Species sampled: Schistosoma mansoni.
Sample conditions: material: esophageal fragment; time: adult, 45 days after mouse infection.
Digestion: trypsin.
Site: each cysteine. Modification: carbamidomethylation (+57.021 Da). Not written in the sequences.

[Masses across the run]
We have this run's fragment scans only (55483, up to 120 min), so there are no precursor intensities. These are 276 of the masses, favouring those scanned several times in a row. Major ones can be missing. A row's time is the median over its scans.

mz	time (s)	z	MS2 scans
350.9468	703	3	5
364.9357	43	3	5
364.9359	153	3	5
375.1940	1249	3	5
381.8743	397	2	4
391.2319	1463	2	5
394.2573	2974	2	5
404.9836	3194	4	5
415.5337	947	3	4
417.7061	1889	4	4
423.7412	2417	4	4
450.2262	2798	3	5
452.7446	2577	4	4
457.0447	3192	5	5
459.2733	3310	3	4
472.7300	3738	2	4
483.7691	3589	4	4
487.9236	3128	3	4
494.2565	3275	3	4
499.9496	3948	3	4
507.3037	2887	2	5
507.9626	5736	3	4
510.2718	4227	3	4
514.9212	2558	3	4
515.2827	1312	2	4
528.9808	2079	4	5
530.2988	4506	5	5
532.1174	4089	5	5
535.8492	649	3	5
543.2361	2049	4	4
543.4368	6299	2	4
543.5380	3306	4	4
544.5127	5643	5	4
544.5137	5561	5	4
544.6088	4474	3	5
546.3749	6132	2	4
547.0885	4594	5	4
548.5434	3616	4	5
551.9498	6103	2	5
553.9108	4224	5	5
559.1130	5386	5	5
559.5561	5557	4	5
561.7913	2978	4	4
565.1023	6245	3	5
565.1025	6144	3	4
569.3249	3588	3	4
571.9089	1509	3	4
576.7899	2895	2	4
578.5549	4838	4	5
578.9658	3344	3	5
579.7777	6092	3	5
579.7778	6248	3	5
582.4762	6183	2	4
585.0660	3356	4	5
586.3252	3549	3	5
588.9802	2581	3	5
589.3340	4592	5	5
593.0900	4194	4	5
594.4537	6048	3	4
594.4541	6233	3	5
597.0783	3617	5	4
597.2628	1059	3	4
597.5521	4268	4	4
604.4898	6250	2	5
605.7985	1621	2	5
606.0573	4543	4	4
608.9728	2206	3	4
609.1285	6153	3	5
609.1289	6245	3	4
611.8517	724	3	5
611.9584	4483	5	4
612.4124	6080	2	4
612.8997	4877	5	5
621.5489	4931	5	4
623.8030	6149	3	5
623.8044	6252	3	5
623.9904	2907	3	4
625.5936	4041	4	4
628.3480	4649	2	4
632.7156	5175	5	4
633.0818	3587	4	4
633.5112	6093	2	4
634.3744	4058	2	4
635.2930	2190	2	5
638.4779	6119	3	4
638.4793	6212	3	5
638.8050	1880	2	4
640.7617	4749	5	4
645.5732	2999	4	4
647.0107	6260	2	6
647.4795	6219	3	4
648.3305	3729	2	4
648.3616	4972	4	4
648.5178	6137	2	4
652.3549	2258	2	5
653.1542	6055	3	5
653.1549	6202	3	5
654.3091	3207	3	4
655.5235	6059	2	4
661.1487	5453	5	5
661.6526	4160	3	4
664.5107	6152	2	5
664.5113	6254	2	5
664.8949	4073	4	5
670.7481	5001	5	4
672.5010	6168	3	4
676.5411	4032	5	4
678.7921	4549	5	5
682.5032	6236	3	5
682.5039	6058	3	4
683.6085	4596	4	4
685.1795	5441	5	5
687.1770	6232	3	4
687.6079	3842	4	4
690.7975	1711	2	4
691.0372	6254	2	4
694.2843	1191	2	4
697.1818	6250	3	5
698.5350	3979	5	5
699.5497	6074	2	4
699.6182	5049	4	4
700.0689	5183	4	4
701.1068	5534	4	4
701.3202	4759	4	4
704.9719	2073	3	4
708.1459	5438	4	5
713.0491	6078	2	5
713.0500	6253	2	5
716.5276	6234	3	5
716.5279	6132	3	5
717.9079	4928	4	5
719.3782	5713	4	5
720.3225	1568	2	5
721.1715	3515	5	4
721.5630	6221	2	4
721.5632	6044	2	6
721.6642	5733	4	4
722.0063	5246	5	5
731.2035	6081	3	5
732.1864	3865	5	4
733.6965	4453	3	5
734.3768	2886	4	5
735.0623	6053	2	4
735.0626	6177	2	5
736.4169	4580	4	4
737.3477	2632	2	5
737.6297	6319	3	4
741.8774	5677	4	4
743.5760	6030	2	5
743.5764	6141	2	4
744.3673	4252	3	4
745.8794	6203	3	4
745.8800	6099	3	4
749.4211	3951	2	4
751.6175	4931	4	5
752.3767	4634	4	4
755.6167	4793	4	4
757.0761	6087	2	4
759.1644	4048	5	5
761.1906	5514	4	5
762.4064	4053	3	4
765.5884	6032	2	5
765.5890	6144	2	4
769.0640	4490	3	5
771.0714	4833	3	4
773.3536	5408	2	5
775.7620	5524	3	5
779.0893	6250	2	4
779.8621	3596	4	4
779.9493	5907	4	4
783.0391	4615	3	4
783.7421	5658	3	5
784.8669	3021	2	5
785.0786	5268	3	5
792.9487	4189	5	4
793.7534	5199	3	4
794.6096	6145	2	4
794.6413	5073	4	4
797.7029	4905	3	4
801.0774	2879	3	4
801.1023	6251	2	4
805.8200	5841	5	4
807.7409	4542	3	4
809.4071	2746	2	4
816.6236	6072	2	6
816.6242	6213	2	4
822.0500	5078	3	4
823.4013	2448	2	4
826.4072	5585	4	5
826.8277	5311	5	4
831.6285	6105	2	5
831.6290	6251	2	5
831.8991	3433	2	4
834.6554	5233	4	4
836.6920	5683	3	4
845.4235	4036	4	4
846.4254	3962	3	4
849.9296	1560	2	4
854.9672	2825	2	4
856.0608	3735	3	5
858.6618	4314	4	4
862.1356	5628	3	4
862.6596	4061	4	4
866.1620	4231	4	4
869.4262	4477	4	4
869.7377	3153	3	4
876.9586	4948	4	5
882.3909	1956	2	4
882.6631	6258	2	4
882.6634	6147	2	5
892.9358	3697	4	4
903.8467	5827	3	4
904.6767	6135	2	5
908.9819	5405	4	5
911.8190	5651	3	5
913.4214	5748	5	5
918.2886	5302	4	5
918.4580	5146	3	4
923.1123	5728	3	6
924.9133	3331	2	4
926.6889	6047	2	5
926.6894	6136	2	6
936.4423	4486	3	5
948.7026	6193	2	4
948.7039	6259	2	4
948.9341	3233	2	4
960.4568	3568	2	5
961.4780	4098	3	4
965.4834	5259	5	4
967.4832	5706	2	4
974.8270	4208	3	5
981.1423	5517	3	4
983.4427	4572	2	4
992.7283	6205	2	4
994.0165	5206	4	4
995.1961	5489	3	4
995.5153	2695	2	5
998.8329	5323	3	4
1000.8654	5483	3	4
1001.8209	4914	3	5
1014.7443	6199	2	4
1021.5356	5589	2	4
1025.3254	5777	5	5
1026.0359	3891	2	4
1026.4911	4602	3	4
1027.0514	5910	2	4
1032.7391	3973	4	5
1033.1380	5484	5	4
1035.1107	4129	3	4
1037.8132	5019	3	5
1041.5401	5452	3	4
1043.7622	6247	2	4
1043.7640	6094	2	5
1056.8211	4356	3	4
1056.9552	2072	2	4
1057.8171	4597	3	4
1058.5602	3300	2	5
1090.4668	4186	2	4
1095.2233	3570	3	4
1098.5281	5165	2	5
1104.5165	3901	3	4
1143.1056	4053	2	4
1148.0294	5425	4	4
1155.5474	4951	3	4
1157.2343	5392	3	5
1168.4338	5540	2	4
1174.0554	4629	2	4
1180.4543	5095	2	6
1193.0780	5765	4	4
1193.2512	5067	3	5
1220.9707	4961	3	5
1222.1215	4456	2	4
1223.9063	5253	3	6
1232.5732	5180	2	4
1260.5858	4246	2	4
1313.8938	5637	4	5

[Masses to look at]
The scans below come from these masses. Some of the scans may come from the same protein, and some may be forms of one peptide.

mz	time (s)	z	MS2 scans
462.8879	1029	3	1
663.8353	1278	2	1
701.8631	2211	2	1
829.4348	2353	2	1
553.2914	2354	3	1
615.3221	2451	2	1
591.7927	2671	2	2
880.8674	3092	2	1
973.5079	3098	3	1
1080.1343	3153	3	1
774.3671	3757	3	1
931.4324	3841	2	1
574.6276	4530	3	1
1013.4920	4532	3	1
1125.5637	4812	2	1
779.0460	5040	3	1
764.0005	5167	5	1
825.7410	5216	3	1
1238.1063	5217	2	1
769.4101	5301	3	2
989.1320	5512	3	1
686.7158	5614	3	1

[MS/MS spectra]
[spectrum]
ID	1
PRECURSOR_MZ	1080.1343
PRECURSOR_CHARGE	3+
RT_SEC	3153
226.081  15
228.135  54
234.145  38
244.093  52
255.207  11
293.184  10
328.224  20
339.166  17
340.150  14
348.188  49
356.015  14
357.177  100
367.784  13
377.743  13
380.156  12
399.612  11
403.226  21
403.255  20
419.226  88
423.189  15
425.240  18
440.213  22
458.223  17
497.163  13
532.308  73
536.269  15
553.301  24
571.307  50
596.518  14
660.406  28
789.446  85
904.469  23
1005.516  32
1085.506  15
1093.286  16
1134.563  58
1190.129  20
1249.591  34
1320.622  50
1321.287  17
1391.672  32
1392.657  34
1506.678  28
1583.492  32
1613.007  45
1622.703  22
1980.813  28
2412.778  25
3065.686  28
Ion assignments: 226.081 int NE-H2O | 228.135 int LN | 234.145 y2+ | 244.093 int NE | 328.224 b3+ | 339.166 int LNE-H2O | 348.188 y3+ | 357.177 int LNE | 419.226 y4+ | 425.240 b4-NH3+ | 532.308 y5+ | 553.301 b5-H2O+ | 571.307 b5+ | 660.406 y6+ | 789.446 y7+ | 904.469 y8+ | 1005.516 y9+ | 1134.563 y10+ | 1249.591 y11+ | 1320.622 y12+ | 1391.672 y13+ | 1506.678 y14+ | 1980.813 y18+
First choice: TLLNELGTDADDDDEDDAADETDEKLANSK (confident)

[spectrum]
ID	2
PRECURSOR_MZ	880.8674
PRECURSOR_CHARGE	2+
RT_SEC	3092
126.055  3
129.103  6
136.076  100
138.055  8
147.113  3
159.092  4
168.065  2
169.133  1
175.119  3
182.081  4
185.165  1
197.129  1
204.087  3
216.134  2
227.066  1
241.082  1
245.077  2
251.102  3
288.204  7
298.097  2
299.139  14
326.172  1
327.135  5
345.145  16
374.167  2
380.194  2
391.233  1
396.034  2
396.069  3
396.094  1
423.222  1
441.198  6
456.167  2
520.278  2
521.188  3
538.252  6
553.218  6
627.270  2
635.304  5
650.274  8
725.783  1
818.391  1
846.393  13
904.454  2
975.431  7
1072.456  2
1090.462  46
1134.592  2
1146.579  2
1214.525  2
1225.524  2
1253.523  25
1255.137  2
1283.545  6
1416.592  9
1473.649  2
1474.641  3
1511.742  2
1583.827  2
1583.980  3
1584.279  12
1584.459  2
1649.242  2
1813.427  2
Ion assignments: 136.076 imm. Y | 169.133 int PV-CO | 182.081 y1+ | 197.129 int PV | 227.066 int ED-H2O | 245.077 int ED | 298.097 b2+ | 326.172 int PVE | 327.135 y2-H2O+ | 345.145 y2+ | 374.167 b7++ | 391.233 int PPPV | 423.222 int PPVE | 441.198 int PVED | 456.167 b4+ | 520.278 int PPPVE | 538.252 int PPVED | 553.218 b5+ | 627.270 b11++ | 635.304 int PPPVED | 650.274 b6+ | 846.393 b8+ | 975.431 b9+ | 1072.456 b10-H2O+ | 1090.462 b10+ | 1225.524 a11+ | 1253.523 b11+ | 1416.592 b12+
First choice: HCTGPPPVEDYYYY (confident)

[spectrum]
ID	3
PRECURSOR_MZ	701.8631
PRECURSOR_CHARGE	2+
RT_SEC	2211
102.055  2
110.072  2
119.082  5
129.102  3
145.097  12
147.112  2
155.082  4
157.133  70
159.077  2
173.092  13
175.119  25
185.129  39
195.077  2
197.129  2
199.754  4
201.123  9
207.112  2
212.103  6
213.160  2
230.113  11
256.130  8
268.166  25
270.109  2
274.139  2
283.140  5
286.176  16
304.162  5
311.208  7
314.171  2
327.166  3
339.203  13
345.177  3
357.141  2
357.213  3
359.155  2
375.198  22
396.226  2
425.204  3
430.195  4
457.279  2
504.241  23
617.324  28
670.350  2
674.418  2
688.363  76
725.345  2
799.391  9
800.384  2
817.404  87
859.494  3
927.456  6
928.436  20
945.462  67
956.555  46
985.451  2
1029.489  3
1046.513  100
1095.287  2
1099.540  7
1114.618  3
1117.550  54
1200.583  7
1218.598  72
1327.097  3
Ion assignments: 102.055 imm. E | 145.097 int TA-CO | 155.082 int TA-H2O | 157.133 a2+ | 173.092 int TA | 175.119 y1+ | 185.129 b2+ | 212.103 int TQ-H2O | 230.113 int TQ | 256.130 int TAT-H2O | 268.166 b3-H2O+ | 274.139 int TAT | 286.176 b3+ | 304.162 y2+ | 314.171 int EAL | 339.203 b4-H2O+ | 357.213 b4+ | 359.155 int TQE | 375.198 y3+ | 430.195 int ATQE | 504.241 y4+ | 617.324 y5+ | 670.350 y6-H2O+ | 688.363 y6+ | 799.391 y7-H2O+ | 800.384 y7-NH3+ | 817.404 y7+ | 927.456 y8-H2O+ | 928.436 y8-NH3+ | 945.462 y8+ | 1029.489 y9-NH3+ | 1046.513 y9+ | 1099.540 y10-H2O+ | 1117.550 y10+ | 1200.583 y11-H2O+ | 1218.598 y11+
First choice: AITATQEALEAER (confident)

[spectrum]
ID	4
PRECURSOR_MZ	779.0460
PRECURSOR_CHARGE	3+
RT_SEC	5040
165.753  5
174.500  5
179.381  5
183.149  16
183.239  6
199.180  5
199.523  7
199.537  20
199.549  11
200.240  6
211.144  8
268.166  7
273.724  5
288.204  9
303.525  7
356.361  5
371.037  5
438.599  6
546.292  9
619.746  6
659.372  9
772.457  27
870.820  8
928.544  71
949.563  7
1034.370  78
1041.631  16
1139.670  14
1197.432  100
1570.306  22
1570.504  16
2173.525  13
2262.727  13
Ion assignments: 183.149 int PI-CO | 211.144 int PI | 268.166 int PIG | 288.204 y2+ | 546.292 y4+ | 659.372 y5+ | 772.457 y6+ | 928.544 y8+ | 1034.370 b8+ | 1041.631 y9+ | 1197.432 b9+
First choice: (ac)-MESERDEDYPIGVLIEELR (probable)

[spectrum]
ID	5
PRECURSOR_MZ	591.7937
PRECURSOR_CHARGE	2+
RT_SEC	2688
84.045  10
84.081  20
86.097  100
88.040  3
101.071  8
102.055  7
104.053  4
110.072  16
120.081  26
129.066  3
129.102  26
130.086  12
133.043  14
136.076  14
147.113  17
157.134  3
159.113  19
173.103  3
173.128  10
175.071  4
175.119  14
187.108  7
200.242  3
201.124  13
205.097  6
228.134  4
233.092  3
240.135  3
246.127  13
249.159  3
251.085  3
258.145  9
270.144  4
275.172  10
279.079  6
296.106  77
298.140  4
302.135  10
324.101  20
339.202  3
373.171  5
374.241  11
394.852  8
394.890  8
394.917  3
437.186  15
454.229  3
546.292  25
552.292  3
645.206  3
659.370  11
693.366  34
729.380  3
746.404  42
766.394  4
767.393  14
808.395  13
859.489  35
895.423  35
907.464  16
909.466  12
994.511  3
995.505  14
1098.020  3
Ion assignments: 84.045 imm. Q-NH3 | 84.081 imm. K-NH3 | 86.097 imm. L/I | 88.040 imm. D | 101.071 imm. Q | 129.102 y1-H2O+ | 130.086 y1-NH3+ | 133.043 a1+ | 136.076 imm. Y | 147.113 y1+ | 173.128 int LS-CO | 201.124 int LS | 228.134 int VQ | 258.145 y2-NH3+ | 275.172 y2+ | 296.106 a2+ | 324.101 b2+ | 373.171 int SLGD | 374.241 y3+ | 437.186 b3+ | 546.292 y5+ | 659.370 y6+ | 729.380 y7-NH3+ | 746.404 y7+ | 859.489 y8+
First choice: CYLSLGDVQK (confident)

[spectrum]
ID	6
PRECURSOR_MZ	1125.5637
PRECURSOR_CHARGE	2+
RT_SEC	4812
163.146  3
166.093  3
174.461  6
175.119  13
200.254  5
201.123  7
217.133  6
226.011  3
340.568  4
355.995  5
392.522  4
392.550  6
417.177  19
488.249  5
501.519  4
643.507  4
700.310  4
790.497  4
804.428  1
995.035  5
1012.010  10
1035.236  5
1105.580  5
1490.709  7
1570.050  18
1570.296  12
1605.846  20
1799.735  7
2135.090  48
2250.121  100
Ion assignments: none made
First choice: no confident match

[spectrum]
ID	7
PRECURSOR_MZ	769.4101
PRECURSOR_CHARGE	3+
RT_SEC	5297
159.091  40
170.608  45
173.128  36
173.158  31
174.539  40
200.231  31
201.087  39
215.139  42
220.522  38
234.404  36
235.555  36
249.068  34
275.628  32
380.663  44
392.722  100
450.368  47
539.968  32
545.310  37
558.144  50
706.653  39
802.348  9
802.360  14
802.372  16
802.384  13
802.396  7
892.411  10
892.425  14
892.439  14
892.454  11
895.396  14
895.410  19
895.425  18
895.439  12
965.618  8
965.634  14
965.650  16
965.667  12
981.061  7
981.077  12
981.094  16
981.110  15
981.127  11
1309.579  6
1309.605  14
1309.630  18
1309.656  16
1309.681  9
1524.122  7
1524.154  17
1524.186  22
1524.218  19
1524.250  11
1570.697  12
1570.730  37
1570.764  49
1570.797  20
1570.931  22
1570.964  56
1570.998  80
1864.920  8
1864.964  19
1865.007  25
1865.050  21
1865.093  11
Ion assignments: 201.087 b2+ | 895.410 y7+ | 1309.630 y11+
First choice: EALTLLDKLVESVDYAEELR (possible)

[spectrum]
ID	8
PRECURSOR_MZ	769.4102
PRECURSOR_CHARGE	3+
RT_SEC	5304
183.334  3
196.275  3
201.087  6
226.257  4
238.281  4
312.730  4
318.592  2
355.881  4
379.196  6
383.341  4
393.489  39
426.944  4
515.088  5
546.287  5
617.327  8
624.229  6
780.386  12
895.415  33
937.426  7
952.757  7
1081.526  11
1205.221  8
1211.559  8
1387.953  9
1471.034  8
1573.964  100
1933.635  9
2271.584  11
Ion assignments: 201.087 b2+ | 546.287 y4+ | 617.327 y5+ | 780.386 y6+ | 895.415 y7+ | 1081.526 y9+
First choice: EALTLLDKLVESVDYAEELR (probable)

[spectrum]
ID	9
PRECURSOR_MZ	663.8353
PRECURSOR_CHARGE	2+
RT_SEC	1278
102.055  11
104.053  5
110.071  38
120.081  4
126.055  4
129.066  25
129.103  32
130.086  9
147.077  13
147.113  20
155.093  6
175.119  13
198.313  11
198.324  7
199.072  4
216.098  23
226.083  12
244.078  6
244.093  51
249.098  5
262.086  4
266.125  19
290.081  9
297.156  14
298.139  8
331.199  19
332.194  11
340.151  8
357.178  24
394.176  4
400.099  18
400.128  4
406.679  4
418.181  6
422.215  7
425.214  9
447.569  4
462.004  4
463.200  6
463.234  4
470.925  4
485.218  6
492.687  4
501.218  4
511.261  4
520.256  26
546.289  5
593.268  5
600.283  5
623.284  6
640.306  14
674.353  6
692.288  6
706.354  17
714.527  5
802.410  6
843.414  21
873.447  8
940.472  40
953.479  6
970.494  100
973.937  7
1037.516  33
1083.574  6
Ion assignments: 102.055 imm. E | 129.103 y1-H2O+ | 130.086 y1-NH3+ | 147.113 y1+ | 216.098 a2+ | 226.083 b2-H2O+ | 244.093 b2+ | 297.156 int PAQ | 331.199 y3+ | 340.151 b3-NH3+ | 357.178 b3+ | 425.214 int PAQQ | 546.289 y5+ | 640.306 int PAQQSQ | 674.353 y6+ | 802.410 y7+ | 873.447 y8+ | 953.479 y9-NH3+ | 970.494 y9+ | 1083.574 y10+
First choice: NELPAQQSQPSK (confident)
Probable second peptide in the scan: ECPPHLQASCK/2 at m/z 663.80, with 290.081 b2+ | 394.176 y3+ | 593.268 y5+ | 706.354 y6+ | 843.414 y7+ | 940.472 y8+ | 1037.516 y9+

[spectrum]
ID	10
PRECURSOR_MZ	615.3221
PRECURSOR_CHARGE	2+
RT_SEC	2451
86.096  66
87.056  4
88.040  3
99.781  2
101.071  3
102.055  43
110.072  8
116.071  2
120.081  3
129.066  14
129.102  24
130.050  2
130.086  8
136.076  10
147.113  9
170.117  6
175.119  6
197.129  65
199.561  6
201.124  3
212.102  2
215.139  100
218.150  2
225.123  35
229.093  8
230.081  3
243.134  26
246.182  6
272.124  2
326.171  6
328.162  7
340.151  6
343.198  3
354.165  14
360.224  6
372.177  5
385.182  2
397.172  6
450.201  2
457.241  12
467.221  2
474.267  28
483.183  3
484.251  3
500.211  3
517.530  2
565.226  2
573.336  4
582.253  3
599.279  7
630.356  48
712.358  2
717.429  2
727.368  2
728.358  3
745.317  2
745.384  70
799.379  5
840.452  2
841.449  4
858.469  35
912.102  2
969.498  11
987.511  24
Ion assignments: 86.096 imm. L/I | 87.056 imm. N | 88.040 imm. D | 102.055 a1+ | 129.102 y1-H2O+ | 130.086 y1-NH3+ | 147.113 y1+ | 215.139 a2+ | 225.123 b2-H2O+ | 229.093 int NN | 243.134 b2+ | 246.182 y2+ | 272.124 int DGV | 328.162 int VNN | 343.198 y3-NH3+ | 354.165 b3-H2O+ | 360.224 y3+ | 372.177 b3+ | 385.182 int GVNN | 457.241 y4-NH3+ | 474.267 y4+ | 573.336 y5+ | 630.356 y6+ | 727.368 y7-H2O+ | 728.358 y7-NH3+ | 745.384 y7+ | 840.452 y8-H2O+ | 841.449 y8-NH3+ | 858.469 y8+ | 969.498 y9-H2O+ | 987.511 y9+
First choice: EIELDGVNNVK (confident)

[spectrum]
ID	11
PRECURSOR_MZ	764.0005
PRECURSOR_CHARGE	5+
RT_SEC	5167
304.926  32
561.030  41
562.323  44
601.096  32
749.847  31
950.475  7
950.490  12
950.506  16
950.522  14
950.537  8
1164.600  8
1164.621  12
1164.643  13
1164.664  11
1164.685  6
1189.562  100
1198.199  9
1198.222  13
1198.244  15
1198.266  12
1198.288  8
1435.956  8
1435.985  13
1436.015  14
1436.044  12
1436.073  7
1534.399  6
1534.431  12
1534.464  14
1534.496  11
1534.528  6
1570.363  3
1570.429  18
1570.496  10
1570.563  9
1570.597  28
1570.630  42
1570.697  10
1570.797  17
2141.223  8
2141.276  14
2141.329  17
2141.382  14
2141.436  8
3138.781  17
Ion assignments: none made
First choice: no reliable match

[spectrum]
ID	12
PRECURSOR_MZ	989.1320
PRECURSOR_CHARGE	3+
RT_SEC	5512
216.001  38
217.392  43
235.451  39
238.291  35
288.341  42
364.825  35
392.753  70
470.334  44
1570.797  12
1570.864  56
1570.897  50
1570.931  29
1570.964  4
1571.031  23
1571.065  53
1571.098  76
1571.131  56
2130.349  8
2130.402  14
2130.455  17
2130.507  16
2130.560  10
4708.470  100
Ion assignments: none made
First choice: no confident match

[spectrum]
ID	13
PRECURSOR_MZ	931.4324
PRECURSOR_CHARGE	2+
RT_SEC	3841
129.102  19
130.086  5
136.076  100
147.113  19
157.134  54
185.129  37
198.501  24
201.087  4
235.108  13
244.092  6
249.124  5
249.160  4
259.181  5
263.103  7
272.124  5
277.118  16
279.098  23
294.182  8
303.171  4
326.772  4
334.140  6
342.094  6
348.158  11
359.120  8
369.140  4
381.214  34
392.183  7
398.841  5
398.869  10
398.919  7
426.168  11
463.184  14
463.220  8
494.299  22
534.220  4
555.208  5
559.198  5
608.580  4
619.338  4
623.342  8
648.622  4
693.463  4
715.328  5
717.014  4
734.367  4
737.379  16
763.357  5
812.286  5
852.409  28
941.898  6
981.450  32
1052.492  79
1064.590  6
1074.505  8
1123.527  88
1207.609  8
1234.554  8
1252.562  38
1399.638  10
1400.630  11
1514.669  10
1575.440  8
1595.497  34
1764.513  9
Ion assignments: 129.102 y1-H2O+ | 130.086 y1-NH3+ | 136.076 imm. Y | 147.113 y1+ | 157.134 a2+ | 185.129 b2+ | 201.087 int EA | 235.108 int SF | 244.092 int NE | 249.124 int FE-CO | 263.103 int DF | 272.124 int EAA | 277.118 int FE | 279.098 int YD | 294.182 y2+ | 348.158 int FEA | 359.120 int EDN | 381.214 y3+ | 392.183 int LYD | 426.168 int YDF | 463.184 int DFEA | 463.220 b4+ | 494.299 y4+ | 555.208 int YDFE | 623.342 y5+ | 737.379 y6+ | 852.409 y7+ | 981.450 y8+ | 1052.492 y9+ | 1123.527 y10+ | 1234.554 y11-H2O+ | 1252.562 y11+ | 1399.638 y12+ | 1400.630 y12+ 13C | 1514.669 y13+
First choice: ALYDFEAAEDNELSFK (confident)

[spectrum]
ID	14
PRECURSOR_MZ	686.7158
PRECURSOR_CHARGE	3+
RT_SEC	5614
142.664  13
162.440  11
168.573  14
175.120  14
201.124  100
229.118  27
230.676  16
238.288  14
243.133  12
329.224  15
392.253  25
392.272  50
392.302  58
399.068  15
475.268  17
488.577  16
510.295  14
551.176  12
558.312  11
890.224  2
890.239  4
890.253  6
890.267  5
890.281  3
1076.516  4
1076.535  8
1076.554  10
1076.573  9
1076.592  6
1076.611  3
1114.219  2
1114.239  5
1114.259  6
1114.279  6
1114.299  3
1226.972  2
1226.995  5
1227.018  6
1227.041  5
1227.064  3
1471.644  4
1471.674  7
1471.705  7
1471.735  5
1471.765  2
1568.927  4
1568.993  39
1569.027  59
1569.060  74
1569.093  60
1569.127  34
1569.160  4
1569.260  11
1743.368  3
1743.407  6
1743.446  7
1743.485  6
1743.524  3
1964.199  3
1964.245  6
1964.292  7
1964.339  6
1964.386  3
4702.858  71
Ion assignments: none made
First choice: no reliable match

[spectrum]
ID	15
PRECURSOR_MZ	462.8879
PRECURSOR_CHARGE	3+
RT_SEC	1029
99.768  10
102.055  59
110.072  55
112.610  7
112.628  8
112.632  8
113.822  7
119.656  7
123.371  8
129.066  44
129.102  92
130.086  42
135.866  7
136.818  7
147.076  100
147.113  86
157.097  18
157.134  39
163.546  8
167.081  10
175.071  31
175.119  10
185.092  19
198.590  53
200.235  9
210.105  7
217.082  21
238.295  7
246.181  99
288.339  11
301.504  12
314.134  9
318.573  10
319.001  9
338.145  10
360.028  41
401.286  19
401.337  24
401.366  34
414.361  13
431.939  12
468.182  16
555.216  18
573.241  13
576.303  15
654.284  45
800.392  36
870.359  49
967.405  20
Ion assignments: 102.055 imm. E | 110.072 imm. H | 129.102 y1-H2O+ | 130.086 y1-NH3+ | 147.076 a2+ | 147.113 y1+ | 175.071 b2+ | 246.181 y2+ | 314.134 int PSE | 468.182 int HNTD | 576.303 y5+ | 800.392 y7+
First choice: SSPSEVSHNTDVK (probable)

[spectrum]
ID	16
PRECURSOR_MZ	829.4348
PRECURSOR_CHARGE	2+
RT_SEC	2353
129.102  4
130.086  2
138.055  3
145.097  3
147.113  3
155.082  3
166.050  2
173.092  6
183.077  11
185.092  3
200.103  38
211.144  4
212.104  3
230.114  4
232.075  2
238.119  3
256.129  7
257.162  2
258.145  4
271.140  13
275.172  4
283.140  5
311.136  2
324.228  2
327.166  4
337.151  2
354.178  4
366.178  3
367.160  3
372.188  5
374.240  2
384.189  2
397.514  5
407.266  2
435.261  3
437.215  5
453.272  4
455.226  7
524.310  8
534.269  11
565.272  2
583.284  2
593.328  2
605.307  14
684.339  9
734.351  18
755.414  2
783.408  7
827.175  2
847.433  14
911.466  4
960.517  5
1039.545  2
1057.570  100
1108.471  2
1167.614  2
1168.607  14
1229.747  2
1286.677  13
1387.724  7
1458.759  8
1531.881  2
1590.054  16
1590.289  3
Ion assignments: 129.102 y1-H2O+ | 130.086 y1-NH3+ | 145.097 int AT-CO | 147.113 y1+ | 155.082 int AT-H2O | 173.092 int AT | 183.077 b2-NH3+ | 200.103 b2+ | 211.144 int PL | 212.104 int TQ-H2O | 230.114 int TQ | 232.075 int AC | 257.162 y2-H2O+ | 258.145 y2-NH3+ | 271.140 b3+ | 275.172 y2+ | 324.228 int PLI | 327.166 int TQP | 354.178 b4-H2O+ | 372.188 b4+ | 374.240 y3+ | 453.272 int PLIE | 455.226 b5-H2O+ | 524.310 int PLIEA | 534.269 y4+ | 583.284 b6-H2O+ | 605.307 y5+ | 684.339 int PLIEAC | 734.351 y6+ | 847.433 y7+ | 960.517 y8+ | 1057.570 y9+ | 1167.614 y10-H2O+ | 1168.607 y10-NH3+ | 1286.677 y11+ | 1387.724 y12+ | 1458.759 y13+
First choice: AQATTQPLIEACVQK (confident)

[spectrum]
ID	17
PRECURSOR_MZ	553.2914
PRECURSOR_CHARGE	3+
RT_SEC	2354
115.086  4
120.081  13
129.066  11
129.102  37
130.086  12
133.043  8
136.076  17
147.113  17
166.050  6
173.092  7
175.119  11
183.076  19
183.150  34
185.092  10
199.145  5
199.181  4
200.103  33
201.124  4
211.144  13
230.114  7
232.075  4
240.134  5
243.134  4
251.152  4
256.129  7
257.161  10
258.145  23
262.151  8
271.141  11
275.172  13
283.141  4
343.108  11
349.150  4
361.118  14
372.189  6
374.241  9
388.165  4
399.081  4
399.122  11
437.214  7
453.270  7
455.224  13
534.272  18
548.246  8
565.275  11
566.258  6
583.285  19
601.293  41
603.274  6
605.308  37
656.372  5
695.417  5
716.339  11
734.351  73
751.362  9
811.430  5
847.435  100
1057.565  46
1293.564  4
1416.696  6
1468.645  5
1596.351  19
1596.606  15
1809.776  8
Same neutral mass as scan 16, at another charge and at about the same time. Shared peaks include scan 16's y1+, y2+, y3+, y4+, y5+, y6+, y7+ and y9+.
Ion assignments: 129.102 y1-H2O+ | 130.086 y1-NH3+ | 133.043 imm. C(cam) | 147.113 y1+ | 173.092 int AT | 183.076 b2-NH3+ | 183.150 int PL-CO | 200.103 b2+ | 211.144 int PL | 230.114 int TQ | 232.075 int AC | 243.134 int IE | 257.161 y2-H2O+ | 258.145 y2-NH3+ | 271.141 b3+ | 275.172 y2+ | 343.108 int EAC-H2O | 361.118 int EAC | 372.189 b4+ | 374.241 y3+ | 388.165 int CVQ | 453.270 int PLIE | 455.224 b5-H2O+ | 534.272 y4+ | 583.285 b6-H2O+ | 601.293 b6+ | 605.308 y5+ | 716.339 y6-H2O+ | 734.351 y6+ | 811.430 b8+ | 847.435 y7+ | 1057.565 y9+
First choice: AQATTQPLIEACVQK (confident)

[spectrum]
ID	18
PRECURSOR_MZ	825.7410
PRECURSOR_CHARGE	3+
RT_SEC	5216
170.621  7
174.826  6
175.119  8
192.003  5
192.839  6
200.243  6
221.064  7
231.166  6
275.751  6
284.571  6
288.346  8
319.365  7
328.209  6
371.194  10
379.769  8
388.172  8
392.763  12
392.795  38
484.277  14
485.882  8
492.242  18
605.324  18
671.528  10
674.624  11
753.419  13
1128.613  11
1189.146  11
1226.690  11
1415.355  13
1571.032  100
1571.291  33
Ion assignments: 371.194 b4+ | 484.277 b5+ | 492.242 y5+ | 605.324 y6+
First choice: AGELILLLDDSDENWWLGSNSK (possible)

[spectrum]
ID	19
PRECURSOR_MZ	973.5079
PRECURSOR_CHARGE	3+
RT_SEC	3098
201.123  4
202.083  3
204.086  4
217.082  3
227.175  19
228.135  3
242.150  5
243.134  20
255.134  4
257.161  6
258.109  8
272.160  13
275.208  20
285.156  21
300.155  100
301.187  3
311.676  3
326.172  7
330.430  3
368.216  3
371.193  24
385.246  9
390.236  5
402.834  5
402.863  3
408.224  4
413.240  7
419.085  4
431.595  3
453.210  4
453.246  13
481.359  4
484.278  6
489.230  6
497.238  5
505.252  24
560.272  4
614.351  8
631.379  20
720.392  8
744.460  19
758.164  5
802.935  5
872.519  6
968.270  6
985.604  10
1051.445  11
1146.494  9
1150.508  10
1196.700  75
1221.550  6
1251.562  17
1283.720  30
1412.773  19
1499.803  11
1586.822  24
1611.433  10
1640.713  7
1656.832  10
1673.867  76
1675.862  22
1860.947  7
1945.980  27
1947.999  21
Ion assignments: 202.083 int SN | 217.082 int SE | 227.175 int LL | 228.135 int NL | 242.150 int LQ | 243.134 int EL | 272.160 a3+ | 275.208 y2+ | 300.155 b3+ | 385.246 a4+ | 390.236 y3+ | 413.240 b4+ | 453.246 int PNLQ | 484.278 b5+ | 614.351 y5-NH3+ | 631.379 y5+ | 744.460 y6+ | 872.519 y7+ | 985.604 y8+ | 1196.700 y10+ | 1283.720 y11+ | 1412.773 y12+ | 1499.803 y13+ | 1656.832 y15-NH3+ | 1673.867 y15+
First choice: GELLASTSNVSSVSSSESPNLQIQLDKK (confident)

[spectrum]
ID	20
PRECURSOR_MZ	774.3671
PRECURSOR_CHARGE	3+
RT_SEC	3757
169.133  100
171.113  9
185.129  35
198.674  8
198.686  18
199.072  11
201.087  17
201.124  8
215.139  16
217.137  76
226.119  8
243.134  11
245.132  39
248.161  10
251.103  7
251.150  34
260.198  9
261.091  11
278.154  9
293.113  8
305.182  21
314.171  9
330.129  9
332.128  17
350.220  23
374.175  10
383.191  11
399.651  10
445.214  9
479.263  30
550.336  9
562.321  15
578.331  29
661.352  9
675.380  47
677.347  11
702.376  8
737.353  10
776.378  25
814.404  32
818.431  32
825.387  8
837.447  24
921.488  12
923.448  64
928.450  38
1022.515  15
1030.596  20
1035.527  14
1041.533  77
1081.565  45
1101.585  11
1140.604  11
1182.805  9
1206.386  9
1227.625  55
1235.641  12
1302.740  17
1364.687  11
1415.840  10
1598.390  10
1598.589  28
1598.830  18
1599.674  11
Ion assignments: 201.124 y2-NH3+ | 217.137 a2+ | 245.132 b2+ | 305.182 y3+ | 314.171 int EAI | 332.128 int MEA | 374.175 b3+ | 445.214 b4+ | 562.321 y6+ | 677.347 y7+ | 814.404 y8+ | 928.450 y9+ | 1041.533 y10+ | 1140.604 y11+ | 1227.625 y12+
First choice: LMEAIEDYESVLNHDTGVSAK (confident)

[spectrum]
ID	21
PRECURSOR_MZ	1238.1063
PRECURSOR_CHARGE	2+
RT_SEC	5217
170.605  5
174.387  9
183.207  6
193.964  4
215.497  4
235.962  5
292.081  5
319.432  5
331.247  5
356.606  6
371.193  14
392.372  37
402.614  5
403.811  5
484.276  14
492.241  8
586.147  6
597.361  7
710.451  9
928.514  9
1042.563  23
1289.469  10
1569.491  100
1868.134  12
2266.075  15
Ion assignments: 371.193 b4+ | 484.276 b5+ | 492.241 y5+ | 597.361 b6+ | 710.451 b7+
First choice: AGELILLLDDSDENWWLGSNSK (possible)

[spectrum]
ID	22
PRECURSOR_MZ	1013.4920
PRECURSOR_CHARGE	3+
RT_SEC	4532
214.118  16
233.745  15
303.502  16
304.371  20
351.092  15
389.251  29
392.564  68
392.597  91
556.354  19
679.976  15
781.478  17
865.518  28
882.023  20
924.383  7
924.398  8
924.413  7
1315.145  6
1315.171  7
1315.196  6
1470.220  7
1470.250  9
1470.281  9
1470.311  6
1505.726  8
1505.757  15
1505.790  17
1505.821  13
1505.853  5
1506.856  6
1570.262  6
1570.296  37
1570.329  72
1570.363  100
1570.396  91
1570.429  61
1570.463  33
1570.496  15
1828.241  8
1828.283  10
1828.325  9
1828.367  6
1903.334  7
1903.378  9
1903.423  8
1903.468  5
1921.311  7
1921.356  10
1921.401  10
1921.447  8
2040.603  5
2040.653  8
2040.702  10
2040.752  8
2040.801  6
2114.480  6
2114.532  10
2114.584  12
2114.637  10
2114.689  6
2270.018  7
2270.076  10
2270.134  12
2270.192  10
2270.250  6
Ion assignments: 389.251 y3+ | 865.518 y7+ | 1505.790 y13+
First choice: AVVNEDNFDAESELSSDLTHSYLLLTR (possible)

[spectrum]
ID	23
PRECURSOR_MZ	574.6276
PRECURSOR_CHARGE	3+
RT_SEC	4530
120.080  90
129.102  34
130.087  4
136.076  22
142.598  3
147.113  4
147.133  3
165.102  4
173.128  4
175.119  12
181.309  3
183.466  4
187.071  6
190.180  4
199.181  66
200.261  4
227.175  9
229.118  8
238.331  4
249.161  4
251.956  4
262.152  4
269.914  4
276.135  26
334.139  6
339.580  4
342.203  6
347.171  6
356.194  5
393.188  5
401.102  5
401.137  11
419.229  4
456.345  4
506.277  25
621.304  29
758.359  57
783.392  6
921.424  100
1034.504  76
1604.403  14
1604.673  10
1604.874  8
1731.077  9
Ion assignments: 120.080 imm. F | 136.076 imm. Y | 175.119 y1+ | 187.071 int DA | 199.181 a2+ | 227.175 b2+ | 229.118 int LD | 262.152 y2+ | 276.135 int FQ | 334.139 int DAF | 342.203 b3+ | 347.171 int AFQ | 393.188 y3+ | 506.277 y4+ | 621.304 y5+ | 758.359 y6+ | 921.424 y7+ | 1034.504 y8+
First choice: LLDAFQLYHDIMSR (confident)

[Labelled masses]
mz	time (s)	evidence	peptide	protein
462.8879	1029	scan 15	SSPSEVSHNTDVK	Putative signal transducing adapter molecule (Stam) (G4VN39)
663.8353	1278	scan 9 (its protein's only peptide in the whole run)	NELPAQQSQPSK	Putative sodium-dependent phosphate transporter (A0A3Q0KJD0) (rests on one peptide)
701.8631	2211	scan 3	AITATQEALEAER	Putative DNAj (Hsp40) homolog, subfamily C, member (G4V985)
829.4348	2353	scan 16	AQATTQPLIEACVQK	Transmembrane protein (A0A3Q0KUC1)
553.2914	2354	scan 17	AQATTQPLIEACVQK	Transmembrane protein (A0A3Q0KUC1)
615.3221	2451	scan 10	EIELDGVNNVK	Putative signal transducing adapter molecule (Stam) (G4VN39)
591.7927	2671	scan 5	CYLSLGDVQK	Putative DNAj (Hsp40) homolog, subfamily C, member (G4V985)
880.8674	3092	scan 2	HCTGPPPVEDYYYY	Transmembrane protein (A0A3Q0KUC1)
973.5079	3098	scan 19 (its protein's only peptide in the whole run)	GELLASTSNVSSVSSSESPNLQIQLDKK	Geranylgeranyl transferase type-2 subunit alpha (G4VDB2) (rests on one peptide)
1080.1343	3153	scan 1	TLLNELGTDADDDDEDDAADETDEKLANSK	DNA-directed RNA polymerases I, II, and III subunit RPABC3 (G4V892)
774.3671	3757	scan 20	LMEAIEDYESVLNHDTGVSAK	Putative DNAj (Hsp40) homolog, subfamily C, member (G4V985)
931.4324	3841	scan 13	ALYDFEAAEDNELSFK	Putative signal transducing adapter molecule (Stam) (G4VN39)
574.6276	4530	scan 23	LLDAFQLYHDIMSR	Putative signal transducing adapter molecule (Stam) (G4VN39)
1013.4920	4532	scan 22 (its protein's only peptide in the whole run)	AVVNEDNFDAESELSSDLTHSYLLLTR (uncertain)	Putative cleavage and polyadenylation specificity factor cpsf (G4VC18), if the peptide is right (rests on one peptide)
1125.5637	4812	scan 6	unknown	-
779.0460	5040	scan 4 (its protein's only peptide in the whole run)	(ac)-MESERDEDYPIGVLIEELR	Putative serine/threonine protein phosphatase 2a regulatory subunit A (A0A3Q0KQF2) (rests on one peptide)
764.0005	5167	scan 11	unknown	-
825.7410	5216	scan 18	AGELILLLDDSDENWWLGSNSK (uncertain)	Putative signal transducing adapter molecule (Stam) (G4VN39), if the peptide is right
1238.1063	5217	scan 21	AGELILLLDDSDENWWLGSNSK (uncertain)	Putative signal transducing adapter molecule (Stam) (G4VN39), if the peptide is right
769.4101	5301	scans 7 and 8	EALTLLDKLVESVDYAEELR	Putative DNAj (Hsp40) homolog, subfamily C, member (G4V985)
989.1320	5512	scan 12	unknown	-
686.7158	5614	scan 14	unknown	-

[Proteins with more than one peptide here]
- Scans 2, 16 and 17: 2 peptides of Transmembrane protein (A0A3Q0KUC1). These scans cover residues 51-65 and 72-85 of its 85 residues.
- Scans 3, 5, 8 and 20: 4 peptides of Putative DNAj (Hsp40) homolog, subfamily C, member (G4V985). These scans cover residues 114-134, 159-178, 184-193 and 258-270 of its 486 residues. Scan 7 may belong here too.
- Scans 10, 13, 15 and 23: 4 peptides of Putative signal transducing adapter molecule (Stam) (G4VN39). These scans cover residues 235-250, 285-308 and 383-396 of its 570 residues. Scans 18 and 21 may belong here too.